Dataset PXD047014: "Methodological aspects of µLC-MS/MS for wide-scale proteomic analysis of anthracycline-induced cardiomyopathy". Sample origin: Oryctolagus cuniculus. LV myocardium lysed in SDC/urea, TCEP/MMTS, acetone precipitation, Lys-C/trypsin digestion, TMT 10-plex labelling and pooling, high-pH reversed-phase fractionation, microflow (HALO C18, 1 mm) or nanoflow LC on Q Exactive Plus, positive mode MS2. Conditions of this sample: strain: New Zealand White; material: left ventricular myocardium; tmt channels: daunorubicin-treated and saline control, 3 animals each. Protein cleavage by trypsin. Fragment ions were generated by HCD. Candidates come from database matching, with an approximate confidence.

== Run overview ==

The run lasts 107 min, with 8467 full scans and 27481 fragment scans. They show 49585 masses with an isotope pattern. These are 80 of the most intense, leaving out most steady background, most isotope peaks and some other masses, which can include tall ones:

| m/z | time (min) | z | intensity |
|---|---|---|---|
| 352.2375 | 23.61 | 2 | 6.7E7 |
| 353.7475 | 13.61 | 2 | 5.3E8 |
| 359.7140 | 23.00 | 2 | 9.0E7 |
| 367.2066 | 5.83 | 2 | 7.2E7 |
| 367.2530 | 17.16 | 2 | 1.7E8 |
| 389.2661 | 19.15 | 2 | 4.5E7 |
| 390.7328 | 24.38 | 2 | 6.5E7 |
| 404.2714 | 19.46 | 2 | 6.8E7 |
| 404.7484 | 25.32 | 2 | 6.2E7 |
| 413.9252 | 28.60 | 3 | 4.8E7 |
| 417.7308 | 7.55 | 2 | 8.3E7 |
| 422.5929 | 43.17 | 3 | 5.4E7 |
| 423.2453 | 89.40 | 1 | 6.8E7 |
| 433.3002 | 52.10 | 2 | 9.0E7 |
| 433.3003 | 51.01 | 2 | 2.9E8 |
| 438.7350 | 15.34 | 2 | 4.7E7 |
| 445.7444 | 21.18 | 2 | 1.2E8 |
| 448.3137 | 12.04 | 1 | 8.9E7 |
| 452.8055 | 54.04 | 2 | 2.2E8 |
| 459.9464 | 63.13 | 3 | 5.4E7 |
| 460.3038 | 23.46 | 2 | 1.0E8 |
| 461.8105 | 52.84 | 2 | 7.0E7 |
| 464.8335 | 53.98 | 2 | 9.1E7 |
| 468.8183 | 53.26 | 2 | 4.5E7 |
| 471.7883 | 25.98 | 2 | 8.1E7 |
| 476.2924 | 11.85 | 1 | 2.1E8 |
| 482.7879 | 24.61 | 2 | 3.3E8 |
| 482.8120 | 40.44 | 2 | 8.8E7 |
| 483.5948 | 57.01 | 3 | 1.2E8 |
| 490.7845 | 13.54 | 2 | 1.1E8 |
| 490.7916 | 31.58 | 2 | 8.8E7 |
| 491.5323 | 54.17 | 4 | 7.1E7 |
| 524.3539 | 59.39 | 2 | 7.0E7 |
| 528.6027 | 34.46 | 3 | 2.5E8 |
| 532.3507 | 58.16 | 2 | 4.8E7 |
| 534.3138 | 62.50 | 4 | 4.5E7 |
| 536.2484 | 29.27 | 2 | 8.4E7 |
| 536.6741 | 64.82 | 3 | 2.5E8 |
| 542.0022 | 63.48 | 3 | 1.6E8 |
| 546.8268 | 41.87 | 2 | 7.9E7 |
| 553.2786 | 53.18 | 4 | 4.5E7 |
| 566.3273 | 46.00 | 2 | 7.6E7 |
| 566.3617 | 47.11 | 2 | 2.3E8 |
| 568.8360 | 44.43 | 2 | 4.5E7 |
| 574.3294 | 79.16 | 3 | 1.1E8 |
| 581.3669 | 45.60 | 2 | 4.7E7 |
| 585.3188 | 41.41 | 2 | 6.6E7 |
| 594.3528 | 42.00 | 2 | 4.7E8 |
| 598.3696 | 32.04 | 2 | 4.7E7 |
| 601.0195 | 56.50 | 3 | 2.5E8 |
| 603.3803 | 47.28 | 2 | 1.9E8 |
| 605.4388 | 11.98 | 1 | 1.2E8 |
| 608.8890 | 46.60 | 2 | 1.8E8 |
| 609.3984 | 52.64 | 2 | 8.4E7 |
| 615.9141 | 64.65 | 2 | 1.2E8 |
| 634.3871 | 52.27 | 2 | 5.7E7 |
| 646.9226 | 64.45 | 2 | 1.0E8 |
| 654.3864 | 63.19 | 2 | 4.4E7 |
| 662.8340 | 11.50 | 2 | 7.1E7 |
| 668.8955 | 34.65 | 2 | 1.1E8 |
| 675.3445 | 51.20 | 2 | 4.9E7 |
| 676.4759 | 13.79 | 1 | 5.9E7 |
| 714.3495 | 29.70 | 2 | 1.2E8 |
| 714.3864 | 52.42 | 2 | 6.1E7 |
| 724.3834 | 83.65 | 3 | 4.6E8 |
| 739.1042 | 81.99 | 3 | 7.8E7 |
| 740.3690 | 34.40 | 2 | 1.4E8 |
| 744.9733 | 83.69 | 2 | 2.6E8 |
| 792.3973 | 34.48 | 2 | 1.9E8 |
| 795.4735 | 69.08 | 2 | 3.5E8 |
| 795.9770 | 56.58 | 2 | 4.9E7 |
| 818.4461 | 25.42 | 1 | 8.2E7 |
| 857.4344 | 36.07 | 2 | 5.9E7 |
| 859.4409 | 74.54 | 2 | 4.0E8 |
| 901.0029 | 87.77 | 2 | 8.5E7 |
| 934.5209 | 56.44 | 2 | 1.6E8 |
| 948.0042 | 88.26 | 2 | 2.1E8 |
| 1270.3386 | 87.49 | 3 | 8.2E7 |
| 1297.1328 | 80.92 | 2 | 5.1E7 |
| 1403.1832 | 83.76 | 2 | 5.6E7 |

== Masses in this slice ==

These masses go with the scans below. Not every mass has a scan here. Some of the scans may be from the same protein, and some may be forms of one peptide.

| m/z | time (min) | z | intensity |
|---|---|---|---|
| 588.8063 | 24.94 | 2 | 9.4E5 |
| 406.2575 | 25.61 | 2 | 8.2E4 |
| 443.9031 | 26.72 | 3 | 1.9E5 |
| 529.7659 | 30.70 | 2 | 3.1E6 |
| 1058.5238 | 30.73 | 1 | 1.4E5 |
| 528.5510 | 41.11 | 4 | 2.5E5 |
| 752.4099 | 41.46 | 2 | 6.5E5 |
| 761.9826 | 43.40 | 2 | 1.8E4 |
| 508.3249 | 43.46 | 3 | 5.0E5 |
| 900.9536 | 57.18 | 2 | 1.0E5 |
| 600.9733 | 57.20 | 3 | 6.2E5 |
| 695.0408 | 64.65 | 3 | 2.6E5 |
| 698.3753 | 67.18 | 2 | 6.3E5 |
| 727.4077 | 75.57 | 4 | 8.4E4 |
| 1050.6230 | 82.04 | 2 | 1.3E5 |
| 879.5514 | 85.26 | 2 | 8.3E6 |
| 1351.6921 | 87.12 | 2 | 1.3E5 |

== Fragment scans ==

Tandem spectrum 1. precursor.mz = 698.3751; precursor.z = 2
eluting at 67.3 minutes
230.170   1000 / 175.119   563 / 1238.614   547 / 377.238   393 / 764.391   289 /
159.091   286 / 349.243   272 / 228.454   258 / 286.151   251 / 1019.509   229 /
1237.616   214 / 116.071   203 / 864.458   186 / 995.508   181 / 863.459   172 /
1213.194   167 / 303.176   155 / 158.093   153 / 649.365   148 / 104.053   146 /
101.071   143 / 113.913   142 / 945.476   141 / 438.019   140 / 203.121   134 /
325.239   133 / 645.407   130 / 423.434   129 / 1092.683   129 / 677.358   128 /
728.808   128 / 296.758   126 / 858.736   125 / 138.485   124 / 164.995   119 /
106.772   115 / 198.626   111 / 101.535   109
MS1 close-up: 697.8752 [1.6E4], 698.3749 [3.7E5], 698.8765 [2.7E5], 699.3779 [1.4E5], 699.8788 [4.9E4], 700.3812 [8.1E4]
Annotation: 175.119: y1 | 303.176: y2 | 1019.509: y8 | 377.238: b1 | 677.358: b3 | 764.391: b4 | 863.459: b5 | 158.093: y1-17 | 286.151: y2-17 | 349.243: a1 | 649.365: a3 | 101.071: immonium Q | 104.053: immonium M | 159.091: immonium W | 230.170: cleaved tag | 864.458: b5 isotope
Possible identities:
  [TMT6plex]-FWNSVMVQR [firm, 99%]

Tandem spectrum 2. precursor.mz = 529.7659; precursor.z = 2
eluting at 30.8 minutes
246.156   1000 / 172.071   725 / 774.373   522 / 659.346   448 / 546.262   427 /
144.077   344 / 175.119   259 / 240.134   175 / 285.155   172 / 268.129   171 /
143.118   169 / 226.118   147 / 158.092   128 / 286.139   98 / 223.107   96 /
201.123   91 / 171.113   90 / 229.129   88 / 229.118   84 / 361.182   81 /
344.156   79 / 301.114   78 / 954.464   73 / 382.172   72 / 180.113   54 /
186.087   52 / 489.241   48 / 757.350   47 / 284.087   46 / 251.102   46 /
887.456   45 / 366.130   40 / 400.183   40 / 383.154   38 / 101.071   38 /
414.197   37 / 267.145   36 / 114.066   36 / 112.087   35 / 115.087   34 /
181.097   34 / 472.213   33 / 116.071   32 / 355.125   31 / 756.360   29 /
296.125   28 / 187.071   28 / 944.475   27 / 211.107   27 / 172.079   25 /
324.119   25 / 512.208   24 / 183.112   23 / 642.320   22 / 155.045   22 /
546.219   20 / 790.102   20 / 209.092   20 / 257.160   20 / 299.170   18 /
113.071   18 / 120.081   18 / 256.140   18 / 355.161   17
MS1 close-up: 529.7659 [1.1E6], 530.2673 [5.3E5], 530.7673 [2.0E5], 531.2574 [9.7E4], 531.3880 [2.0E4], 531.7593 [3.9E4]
Annotation: 175.119: y1 | 246.156: y2 | 361.182: y3 | 489.241: y4 | 546.262: y5 | 659.346: y6 | 774.373: y7 | 887.456: y8 | 944.475: y9 | 172.071: b2 | 285.155: b3 | 400.183: b4 | 158.092: y1-17 | 229.129: y2-17 | 344.156: y3-17 | 472.213: y4-17 | 642.320: y6-17 | 756.360: y7-18 | 757.350: y7-17 | 155.045: b2-17 | 267.145: b3-18 | 268.129: b3-17 | 382.172: b4-18 | 383.154: b4-17 | 144.077: a2 | 257.160: a3 | 143.118: int(GL-28) | 171.113: int(GL) | 186.087: int(GQ) | 187.071: int(DA) | 201.123: int(LD-28) | 229.118: int(LD) | 286.139: int(GLD) | 299.170: int(LGQ) | 301.114: int(GQD) | 414.197: int(DLGQ) | 101.071: immonium Q | 112.087: immonium R-17
Possible identities:
  NGLDLGQDAR [firm, 99%]

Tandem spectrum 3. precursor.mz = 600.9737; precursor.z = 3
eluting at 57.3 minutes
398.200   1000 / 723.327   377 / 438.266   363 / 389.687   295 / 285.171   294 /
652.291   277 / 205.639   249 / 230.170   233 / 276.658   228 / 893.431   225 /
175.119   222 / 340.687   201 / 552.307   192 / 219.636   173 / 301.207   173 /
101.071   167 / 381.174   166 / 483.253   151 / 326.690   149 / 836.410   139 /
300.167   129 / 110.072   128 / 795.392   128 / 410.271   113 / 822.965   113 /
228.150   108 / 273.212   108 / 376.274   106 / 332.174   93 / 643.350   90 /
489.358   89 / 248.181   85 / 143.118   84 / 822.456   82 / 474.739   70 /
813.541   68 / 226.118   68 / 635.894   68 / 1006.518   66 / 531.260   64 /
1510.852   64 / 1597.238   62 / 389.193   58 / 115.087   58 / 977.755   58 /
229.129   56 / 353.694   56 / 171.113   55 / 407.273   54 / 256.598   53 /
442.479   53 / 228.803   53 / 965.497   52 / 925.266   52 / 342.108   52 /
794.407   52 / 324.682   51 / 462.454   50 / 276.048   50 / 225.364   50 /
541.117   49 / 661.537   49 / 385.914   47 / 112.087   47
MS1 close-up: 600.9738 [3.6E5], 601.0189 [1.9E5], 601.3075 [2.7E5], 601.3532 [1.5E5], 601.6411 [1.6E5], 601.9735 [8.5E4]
Annotation: 175.119: y1 | 652.291: y6 | 723.327: y7 | 836.410: y8 | 893.431: y9 | 1006.518: y10 | 301.207: b1 | 438.266: b2 | 219.636: b2^2 | 552.307: b3 | 276.658: b3^2 | 340.687: b4^2 | 795.392: b5 | 398.200: b5^2 | 965.497: b7 | 483.253: b7^2 | 229.129: y2-17 | 332.174: b4-17^2 | 389.193: b5-18^2 | 389.687: b5-17^2 | 474.739: b7-17^2 | 273.212: a1 | 410.271: a2 | 143.118: int(LG-28) | 171.113: int(LG) | 101.071: immonium Q | 110.072: immonium H | 112.087: immonium R-17 | 230.170: cleaved tag
Possible identities:
  [TMT6plex]-AHNQDLGLAGSC[Methylthio]LAR [firm, 99%]

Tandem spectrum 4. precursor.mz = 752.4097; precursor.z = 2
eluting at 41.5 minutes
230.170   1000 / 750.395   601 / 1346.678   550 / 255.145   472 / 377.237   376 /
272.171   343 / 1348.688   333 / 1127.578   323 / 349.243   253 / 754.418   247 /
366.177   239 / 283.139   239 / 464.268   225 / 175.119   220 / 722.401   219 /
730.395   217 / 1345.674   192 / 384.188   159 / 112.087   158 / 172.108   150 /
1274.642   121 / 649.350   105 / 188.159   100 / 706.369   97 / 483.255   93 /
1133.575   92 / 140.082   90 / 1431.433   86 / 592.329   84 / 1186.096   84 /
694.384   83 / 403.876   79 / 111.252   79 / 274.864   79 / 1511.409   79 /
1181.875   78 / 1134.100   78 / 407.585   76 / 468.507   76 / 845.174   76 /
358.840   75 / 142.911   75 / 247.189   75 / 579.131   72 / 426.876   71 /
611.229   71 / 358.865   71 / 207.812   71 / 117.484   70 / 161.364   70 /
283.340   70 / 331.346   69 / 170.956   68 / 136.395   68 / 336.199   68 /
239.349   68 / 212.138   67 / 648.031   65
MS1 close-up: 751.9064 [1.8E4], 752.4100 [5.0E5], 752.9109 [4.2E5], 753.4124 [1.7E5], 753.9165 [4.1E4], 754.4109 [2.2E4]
Annotation: 175.119: y1 | 272.171: y2 | 754.418: y7 | 1127.578: y11 | 377.237: b1 | 464.268: b2 | 592.329: b3 | 649.350: b4 | 750.395: b5 | 1133.575: b9 | 255.145: y2-17 | 349.243: a1 | 722.401: a5 | 283.139: int(PGQ) | 384.188: int(QGTP) | 483.255: int(PGQTV) | 112.087: immonium R-17 | 230.170: cleaved tag
Possible identities:
  [TMT6plex]-FSQGTPGQTVPR [firm, 99%]

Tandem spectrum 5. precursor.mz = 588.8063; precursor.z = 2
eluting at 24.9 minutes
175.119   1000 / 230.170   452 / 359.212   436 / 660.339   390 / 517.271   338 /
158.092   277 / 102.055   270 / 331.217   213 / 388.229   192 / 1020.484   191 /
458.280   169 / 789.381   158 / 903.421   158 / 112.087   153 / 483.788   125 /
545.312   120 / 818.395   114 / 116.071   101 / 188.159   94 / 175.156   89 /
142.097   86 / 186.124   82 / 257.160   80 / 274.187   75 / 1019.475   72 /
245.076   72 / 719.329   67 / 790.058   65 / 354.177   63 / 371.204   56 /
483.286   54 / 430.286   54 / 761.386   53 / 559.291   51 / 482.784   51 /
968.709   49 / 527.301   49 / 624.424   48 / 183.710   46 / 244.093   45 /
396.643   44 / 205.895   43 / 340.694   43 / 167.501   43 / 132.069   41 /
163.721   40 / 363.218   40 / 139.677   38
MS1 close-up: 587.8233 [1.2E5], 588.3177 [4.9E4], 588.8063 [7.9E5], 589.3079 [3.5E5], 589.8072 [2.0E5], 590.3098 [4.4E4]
Annotation: 175.119: y1 | 274.187: y2 | 388.229: y3 | 517.271: y4 | 719.329: y6 | 818.395: y7 | 359.212: b1 | 458.280: b2 | 545.312: b3 | 660.339: b4 | 789.381: b5 | 903.421: b6 | 158.092: y1-17 | 257.160: y2-17 | 371.204: y3-17 | 527.301: b3-18 | 331.217: a1 | 430.286: a2 | 761.386: a5 | 244.093: int(EN) | 245.076: int(DE) | 102.055: immonium E | 112.087: immonium R-17 | 230.170: cleaved tag
Possible identities:
  [TMT6plex]-EVSDENVR [firm, 99%]

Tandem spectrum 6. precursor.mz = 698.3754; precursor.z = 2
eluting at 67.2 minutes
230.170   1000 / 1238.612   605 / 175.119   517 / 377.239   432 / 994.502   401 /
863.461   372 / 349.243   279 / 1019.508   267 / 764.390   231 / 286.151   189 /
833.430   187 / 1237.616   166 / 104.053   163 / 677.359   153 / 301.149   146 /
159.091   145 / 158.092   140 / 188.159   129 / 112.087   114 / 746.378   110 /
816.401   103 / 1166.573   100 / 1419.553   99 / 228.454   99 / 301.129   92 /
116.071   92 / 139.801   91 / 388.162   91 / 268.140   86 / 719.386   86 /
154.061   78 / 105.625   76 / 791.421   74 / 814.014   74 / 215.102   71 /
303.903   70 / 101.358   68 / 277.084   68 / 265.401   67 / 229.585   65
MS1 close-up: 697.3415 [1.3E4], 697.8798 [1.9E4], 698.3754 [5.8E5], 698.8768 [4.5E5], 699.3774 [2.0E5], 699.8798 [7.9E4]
Same precursor as scan 1 and at about the same time. The peaks in common include that scan's b1, b3, b4, b5, y1 and y8.
Annotation: 175.119: y1 | 719.386: y6 | 833.430: y7 | 1019.508: y8 | 377.239: b1 | 677.359: b3 | 764.390: b4 | 863.461: b5 | 994.502: b6 | 158.092: y1-17 | 286.151: y2-17 | 816.401: y7-17 | 746.378: b4-18 | 349.243: a1 | 301.129: int(WN) | 301.149: int(NSV) | 388.162: int(WNS) | 104.053: immonium M | 112.087: immonium R-17 | 159.091: immonium W | 230.170: cleaved tag
Possible identities:
  [TMT6plex]-FWNSVMVQR [firm, 99%]

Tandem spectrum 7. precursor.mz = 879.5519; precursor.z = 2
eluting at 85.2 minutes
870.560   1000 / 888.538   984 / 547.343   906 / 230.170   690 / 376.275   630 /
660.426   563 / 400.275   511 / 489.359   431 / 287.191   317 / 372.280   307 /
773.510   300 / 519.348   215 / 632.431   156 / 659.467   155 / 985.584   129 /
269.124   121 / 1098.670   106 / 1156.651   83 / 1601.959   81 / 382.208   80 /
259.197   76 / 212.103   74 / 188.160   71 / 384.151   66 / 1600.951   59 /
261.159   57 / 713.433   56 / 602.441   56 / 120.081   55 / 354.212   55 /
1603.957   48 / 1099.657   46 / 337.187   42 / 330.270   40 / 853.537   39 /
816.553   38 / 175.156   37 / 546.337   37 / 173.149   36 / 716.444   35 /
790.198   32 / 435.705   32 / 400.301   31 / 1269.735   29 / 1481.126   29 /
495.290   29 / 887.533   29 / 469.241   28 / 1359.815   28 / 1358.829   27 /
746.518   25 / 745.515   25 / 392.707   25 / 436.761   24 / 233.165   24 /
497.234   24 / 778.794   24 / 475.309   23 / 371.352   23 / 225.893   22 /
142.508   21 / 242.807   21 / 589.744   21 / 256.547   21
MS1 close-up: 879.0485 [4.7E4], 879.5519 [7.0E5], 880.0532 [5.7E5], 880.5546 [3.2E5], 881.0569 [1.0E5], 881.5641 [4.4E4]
Annotation: 376.275: y1 | 489.359: y2 | 602.441: y3 | 659.467: y4 | 870.560: y6 | 1098.670: y8 | 1358.829: y10 | 287.191: b1 | 400.275: b2 | 547.343: b3 | 660.426: b4 | 773.510: b5 | 888.538: b6 | 985.584: b7 | 1156.651: b9 | 1269.735: b10 | 853.537: y6-17 | 259.197: a1 | 372.280: a2 | 519.348: a3 | 632.431: a4 | 745.515: a5 | 212.103: int(PN) | 233.165: int(LF-28) | 261.159: int(LF) | 269.124: int(PNG) | 382.208: int(PNGI) | 384.151: int(DPNG) | 495.290: int(PNGII) | 120.081: immonium F | 230.170: cleaved tag
Possible identities:
  [TMT6plex]-GLFIIDPNGIIK[TMT6plex] [firm, 99%]

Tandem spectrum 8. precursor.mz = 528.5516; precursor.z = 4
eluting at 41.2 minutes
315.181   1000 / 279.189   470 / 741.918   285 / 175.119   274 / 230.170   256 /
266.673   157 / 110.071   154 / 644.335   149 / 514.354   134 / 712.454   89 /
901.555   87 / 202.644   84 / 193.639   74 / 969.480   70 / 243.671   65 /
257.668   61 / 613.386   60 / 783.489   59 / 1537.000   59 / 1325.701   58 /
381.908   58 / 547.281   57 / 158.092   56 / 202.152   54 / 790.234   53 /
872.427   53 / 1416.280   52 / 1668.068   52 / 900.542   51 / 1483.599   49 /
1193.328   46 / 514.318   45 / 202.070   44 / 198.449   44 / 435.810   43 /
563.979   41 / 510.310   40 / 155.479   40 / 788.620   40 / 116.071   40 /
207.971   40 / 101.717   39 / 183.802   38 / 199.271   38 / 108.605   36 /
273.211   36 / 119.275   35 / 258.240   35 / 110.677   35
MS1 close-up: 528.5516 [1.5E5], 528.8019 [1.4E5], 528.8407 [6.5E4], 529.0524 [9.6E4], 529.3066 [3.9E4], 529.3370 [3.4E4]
Annotation: 175.119: y1 | 547.281: y5 | 644.335: y6 | 872.427: y8 | 969.480: y9 | 741.918: y12^2 | 193.639: b1^2 | 257.668: b2^2 | 315.181: b3^2 | 158.092: y1-17 | 514.354: int(GVK[TMT6plex]) | 230.170: cleaved tag
Possible identities:
  [TMT6plex]-RQN[Deamidated]GVK[TMT6plex]PPMPTAAER [good, 90%]

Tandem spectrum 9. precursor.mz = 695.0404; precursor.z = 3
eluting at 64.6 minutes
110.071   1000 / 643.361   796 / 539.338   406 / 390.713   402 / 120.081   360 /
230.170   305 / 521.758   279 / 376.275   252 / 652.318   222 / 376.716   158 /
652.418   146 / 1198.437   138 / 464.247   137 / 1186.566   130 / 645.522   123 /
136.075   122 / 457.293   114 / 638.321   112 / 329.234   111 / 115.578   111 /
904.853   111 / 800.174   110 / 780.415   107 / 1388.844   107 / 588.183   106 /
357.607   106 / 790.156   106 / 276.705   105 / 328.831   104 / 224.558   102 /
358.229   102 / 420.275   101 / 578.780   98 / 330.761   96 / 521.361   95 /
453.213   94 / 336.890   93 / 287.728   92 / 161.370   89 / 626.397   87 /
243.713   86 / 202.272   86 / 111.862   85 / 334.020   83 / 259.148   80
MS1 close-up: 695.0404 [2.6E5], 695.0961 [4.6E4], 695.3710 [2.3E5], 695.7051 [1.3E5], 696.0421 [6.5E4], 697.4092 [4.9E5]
Annotation: 376.275: y1 | 539.338: y2 | 652.418: y3 | 358.229: b1 | 457.293: b2 | 643.361: b4 | 780.415: b5 | 390.713: b5^2 | 464.247: b6^2 | 521.758: b7^2 | 578.780: b8^2 | 652.318: b9^2 | 110.071: immonium H | 120.081: immonium F | 136.075: immonium Y | 230.170: cleaved tag
Possible identities:
  [TMT6plex]-QVADHFDNFQIYK[TMT6plex] [firm, 99%]

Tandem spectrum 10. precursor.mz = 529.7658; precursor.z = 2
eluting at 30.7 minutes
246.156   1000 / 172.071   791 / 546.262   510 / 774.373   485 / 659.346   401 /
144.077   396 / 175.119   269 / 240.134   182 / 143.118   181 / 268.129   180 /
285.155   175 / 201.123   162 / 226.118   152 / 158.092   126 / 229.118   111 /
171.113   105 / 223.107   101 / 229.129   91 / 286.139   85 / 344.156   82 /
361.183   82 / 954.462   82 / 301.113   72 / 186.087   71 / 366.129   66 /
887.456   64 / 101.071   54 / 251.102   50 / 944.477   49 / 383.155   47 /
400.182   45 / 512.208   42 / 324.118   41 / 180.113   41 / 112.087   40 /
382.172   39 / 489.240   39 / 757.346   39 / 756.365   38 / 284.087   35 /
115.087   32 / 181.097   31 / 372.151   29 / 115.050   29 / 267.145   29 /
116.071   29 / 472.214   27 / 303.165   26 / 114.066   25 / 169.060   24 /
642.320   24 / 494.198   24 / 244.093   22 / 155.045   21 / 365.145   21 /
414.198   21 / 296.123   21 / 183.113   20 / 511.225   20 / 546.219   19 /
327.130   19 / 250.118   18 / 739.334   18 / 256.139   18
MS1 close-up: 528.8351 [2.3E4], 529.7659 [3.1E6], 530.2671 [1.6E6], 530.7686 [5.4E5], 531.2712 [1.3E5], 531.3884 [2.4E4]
The same precursor as scan 2 and at about the same time. Recurring here: that scan's y2, y3, y4, y5, y6, y7, y8 and y9.
Annotation: 175.119: y1 | 246.156: y2 | 361.183: y3 | 489.240: y4 | 546.262: y5 | 659.346: y6 | 774.373: y7 | 887.456: y8 | 944.477: y9 | 172.071: b2 | 285.155: b3 | 400.182: b4 | 158.092: y1-17 | 229.129: y2-17 | 344.156: y3-17 | 472.214: y4-17 | 642.320: y6-17 | 756.365: y7-18 | 757.346: y7-17 | 155.045: b2-17 | 267.145: b3-18 | 268.129: b3-17 | 382.172: b4-18 | 383.155: b4-17 | 144.077: a2 | 143.118: int(GL-28) | 171.113: int(GL) | 186.087: int(GQ) | 201.123: int(LD-28) | 229.118: int(LD) | 244.093: int(QD) | 286.139: int(GLD) | 301.113: int(GQD) | 372.151: int(GQDA) | 414.198: int(DLGQ) | 101.071: immonium Q | 112.087: immonium R-17
Possible identities:
  NGLDLGQDAR [firm, 99%]

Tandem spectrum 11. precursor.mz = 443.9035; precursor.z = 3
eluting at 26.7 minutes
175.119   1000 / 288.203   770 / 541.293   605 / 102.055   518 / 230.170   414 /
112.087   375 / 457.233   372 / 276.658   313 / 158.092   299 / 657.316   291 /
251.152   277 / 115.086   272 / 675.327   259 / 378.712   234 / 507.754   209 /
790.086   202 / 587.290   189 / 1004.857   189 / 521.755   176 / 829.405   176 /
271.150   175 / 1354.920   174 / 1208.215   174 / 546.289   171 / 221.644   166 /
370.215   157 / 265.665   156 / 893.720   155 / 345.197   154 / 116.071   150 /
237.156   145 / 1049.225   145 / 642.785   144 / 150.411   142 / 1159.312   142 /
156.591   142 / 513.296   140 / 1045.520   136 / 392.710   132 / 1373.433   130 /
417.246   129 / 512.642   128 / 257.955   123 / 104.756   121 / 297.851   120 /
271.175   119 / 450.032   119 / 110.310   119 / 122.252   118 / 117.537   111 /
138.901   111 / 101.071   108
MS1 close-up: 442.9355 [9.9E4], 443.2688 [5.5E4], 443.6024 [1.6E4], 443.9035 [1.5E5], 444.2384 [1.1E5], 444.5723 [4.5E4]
Annotation: 175.119: y1 | 288.203: y2 | 417.246: y3 | 546.289: y4 | 675.327: y5 | 829.405: y7 | 345.197: b1 | 251.152: b2^2 | 392.710: b5^2 | 457.233: b6^2 | 521.755: b7^2 | 158.092: y1-17 | 271.175: y2-17 | 657.316: y5-18 | 541.293: b3-17 | 271.150: b3-17^2 | 102.055: immonium E | 112.087: immonium R-17 | 230.170: cleaved tag
Possible identities:
  [TMT6plex]-DRGPEEELR [firm, 98%]

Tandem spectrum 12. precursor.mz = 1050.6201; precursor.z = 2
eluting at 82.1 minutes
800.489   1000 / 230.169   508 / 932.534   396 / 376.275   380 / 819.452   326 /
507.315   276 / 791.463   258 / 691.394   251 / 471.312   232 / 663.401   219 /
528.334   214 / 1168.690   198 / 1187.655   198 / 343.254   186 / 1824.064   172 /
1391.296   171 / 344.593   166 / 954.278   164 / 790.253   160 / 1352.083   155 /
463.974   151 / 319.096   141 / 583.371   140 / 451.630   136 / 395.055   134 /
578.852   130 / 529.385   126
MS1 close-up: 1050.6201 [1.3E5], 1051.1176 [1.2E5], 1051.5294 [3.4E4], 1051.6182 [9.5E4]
Annotation: 376.275: y1 | 507.315: y2 | 800.489: y5 | 1168.690: y9 | 343.254: b1 | 471.312: b2 | 528.334: b3 | 691.394: b4 | 819.452: b5 | 932.534: b6 | 1187.655: b9 | 663.401: a4 | 791.463: a5 | 230.169: cleaved tag
Possible identities:
  [TMT6plex]-LQGYQLPSALPPVMK[TMT6plex] [firm, 99%]

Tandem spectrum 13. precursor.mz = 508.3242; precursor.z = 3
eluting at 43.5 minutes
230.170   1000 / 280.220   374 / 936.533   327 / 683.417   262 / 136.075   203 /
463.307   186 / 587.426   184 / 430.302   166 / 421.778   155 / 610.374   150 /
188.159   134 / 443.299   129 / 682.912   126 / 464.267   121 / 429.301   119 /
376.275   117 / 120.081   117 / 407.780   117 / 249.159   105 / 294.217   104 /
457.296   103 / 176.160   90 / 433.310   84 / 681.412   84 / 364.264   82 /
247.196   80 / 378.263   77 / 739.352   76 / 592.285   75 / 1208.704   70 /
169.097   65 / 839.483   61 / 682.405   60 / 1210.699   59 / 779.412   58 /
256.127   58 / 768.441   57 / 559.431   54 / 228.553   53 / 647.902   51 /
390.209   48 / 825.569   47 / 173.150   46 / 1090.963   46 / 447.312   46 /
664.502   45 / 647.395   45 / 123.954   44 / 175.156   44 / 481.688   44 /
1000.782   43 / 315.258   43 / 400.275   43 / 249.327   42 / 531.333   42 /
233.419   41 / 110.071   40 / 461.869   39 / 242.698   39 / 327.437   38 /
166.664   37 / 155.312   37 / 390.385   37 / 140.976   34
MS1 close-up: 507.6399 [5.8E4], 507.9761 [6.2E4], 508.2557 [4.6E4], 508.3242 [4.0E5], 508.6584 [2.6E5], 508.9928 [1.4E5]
Annotation: 376.275: y1 | 463.307: y2 | 610.374: y3 | 681.412: y4 | 768.441: y5 | 839.483: y6 | 936.533: y7 | 587.426: b1 | 294.217: b1^2 | 378.263: b3^2 | 421.778: b4^2 | 457.296: b5^2 | 559.431: a1 | 256.127: int(PAS) | 120.081: immonium F | 230.170: cleaved tag
Possible identities:
  [TMT6plex]-K[TMT6plex]PASAFSK[TMT6plex] [firm, 99%]

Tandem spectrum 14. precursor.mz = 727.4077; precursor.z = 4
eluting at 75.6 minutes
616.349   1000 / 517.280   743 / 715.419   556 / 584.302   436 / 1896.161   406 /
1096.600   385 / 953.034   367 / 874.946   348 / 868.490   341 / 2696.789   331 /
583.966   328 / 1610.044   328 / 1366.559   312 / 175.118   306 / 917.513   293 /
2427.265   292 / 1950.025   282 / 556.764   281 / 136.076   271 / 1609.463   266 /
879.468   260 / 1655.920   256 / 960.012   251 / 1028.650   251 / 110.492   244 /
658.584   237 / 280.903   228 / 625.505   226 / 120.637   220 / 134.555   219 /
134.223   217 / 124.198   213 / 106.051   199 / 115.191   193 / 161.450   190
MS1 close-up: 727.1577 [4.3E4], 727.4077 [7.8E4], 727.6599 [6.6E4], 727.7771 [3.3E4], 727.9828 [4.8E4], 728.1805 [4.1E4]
Annotation: 175.118: y1 | 917.513: y14^2 | 953.034: y15^2 | 517.280: b3 | 616.349: b4 | 715.419: b5
Possible identities:
  [TMT6plex]-SAEVVAGSAAVFEAETERAGLK[TMT6plex]VR picked at isotope +1 [good, 90%]

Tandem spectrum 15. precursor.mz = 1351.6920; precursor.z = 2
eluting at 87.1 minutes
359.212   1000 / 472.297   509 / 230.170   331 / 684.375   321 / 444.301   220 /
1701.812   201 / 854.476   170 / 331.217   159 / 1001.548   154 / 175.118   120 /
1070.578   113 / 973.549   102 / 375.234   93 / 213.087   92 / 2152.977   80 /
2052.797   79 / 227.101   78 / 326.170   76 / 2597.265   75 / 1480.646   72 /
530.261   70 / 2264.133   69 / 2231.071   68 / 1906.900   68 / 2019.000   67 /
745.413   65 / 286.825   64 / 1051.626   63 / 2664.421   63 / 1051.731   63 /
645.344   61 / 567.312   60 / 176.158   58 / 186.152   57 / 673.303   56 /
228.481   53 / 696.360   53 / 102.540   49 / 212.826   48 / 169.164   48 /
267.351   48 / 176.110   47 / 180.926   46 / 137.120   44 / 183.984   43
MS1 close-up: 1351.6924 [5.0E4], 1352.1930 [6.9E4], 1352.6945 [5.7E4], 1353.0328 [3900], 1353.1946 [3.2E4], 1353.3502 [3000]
Annotation: 175.118: y1 | 375.234: y3 | 745.413: y7 | 1070.578: y10 | 1701.812: y16 | 2019.000: y19 | 2231.071: y21 | 359.212: b1 | 472.297: b2 | 684.375: b4 | 854.476: b6 | 1001.548: b7 | 331.217: a1 | 444.301: a2 | 973.549: a7 | 213.087: int(PD) | 227.101: int(PE) | 326.170: int(IPD) | 530.261: int(PDLGF) | 567.312: int(PEVAAV) | 230.170: cleaved tag
Possible identities:
  [TMT6plex]-EIPDLGFPGC[Methylthio]QLSPEVAAVELSR [good, 90%]

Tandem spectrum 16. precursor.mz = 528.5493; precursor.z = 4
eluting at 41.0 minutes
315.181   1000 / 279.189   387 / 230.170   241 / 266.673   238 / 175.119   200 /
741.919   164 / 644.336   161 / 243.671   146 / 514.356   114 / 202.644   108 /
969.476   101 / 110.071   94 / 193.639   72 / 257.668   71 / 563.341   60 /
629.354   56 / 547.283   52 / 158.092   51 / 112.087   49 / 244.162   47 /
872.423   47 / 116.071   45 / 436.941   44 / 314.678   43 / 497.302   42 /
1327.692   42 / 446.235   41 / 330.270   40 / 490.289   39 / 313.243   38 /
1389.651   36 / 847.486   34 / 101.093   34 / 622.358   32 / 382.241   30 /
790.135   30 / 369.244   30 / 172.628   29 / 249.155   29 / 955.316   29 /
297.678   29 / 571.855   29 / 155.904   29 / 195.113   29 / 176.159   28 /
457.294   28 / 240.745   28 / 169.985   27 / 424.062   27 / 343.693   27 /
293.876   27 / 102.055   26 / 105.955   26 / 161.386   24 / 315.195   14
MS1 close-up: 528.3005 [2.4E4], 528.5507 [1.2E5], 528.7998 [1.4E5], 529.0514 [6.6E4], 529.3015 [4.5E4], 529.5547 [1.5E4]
Same precursor as scan 8 and at about the same time. Recurring here: scan 8's b2^2, b3^2, y1, y5, y6, y8, y9 and y12^2.
Annotation: 175.119: y1 | 446.235: y4 | 547.283: y5 | 644.336: y6 | 872.423: y8 | 969.476: y9 | 741.919: y12^2 | 193.639: b1^2 | 257.668: b2^2 | 629.354: b3 | 315.181: b3^2 | 343.693: b4^2 | 571.855: b6^2 | 158.092: y1-17 | 497.302: b2-17 | 249.155: b2-17^2 | 563.341: b6-17^2 | 195.113: int(PP) | 514.356: int(GVK[TMT6plex]) | 102.055: immonium E | 112.087: immonium R-17 | 230.170: cleaved tag
Possible identities:
  [TMT6plex]-RQN[Deamidated]GVK[TMT6plex]PPMPTAAER [firm, 99%]

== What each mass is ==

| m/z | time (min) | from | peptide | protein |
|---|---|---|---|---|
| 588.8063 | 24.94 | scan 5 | [TMT6plex]-EVSDENVR | MYBPC3 |
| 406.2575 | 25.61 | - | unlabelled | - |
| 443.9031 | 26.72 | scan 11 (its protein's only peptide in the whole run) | [TMT6plex]-DRGPEEELR | NTAN1 (rests on one peptide) |
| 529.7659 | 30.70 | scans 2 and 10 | NGLDLGQDAR | MYBPC3 |
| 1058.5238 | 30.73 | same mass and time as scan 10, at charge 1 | NGLDLGQDAR | MYBPC3 |
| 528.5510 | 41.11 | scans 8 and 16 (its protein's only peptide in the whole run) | [TMT6plex]-RQN[Deamidated]GVK[TMT6plex]PPMPTAAER | CHCHD7 (rests on one peptide) |
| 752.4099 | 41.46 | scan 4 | [TMT6plex]-FSQGTPGQTVPR | PROB1 |
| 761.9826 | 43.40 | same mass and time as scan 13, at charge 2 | [TMT6plex]-K[TMT6plex]PASAFSK[TMT6plex] | MYBPC3 |
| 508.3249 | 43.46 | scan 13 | [TMT6plex]-K[TMT6plex]PASAFSK[TMT6plex] | MYBPC3 |
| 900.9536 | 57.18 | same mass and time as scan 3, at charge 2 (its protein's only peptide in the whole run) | [TMT6plex]-AHNQDLGLAGSC[Methylthio]LAR | COL4A2 (rests on one peptide) |
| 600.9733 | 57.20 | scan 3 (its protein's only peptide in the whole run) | [TMT6plex]-AHNQDLGLAGSC[Methylthio]LAR | COL4A2 (rests on one peptide) |
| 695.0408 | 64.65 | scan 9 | [TMT6plex]-QVADHFDNFQIYK[TMT6plex] | MARS2 |
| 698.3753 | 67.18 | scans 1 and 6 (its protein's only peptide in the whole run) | [TMT6plex]-FWNSVMVQR | CHCHD7 (rests on one peptide) |
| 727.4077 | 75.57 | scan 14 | [TMT6plex]-SAEVVAGSAAVFEAETERAGLK[TMT6plex]VR picked at isotope +1 | MYBPC3 |
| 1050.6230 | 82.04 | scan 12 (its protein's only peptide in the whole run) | [TMT6plex]-LQGYQLPSALPPVMK[TMT6plex] | ITSN1 (rests on one peptide) |
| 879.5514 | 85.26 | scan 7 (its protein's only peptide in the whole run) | [TMT6plex]-GLFIIDPNGIIK[TMT6plex] | PRDX3 (rests on one peptide) |
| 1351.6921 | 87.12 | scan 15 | [TMT6plex]-EIPDLGFPGC[Methylthio]QLSPEVAAVELSR | PROB1 |

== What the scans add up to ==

- Scans 1, 6, 8 and 16: 2 peptides of Coiled-coil-helix-coiled-coil-helix domain-containing protein 7 (CHCHD7, A0A5F9CWJ1). These scans cover residues 74-97 of its 109 residues.
- Scans 2, 5, 10, 13 and 14: 4 peptides of Myosin-binding protein C, cardiac-type (MYBPC3, A0A5F9C885). These scans cover residues 7-14, 18-41, 568-575 and 1193-1202 of its 1250 residues.
- Scans 4 and 15: 2 peptides of Proline rich basic protein 1 (PROB1, G1SS20). These scans cover residues 362-373 and 573-595 of its 1013 residues.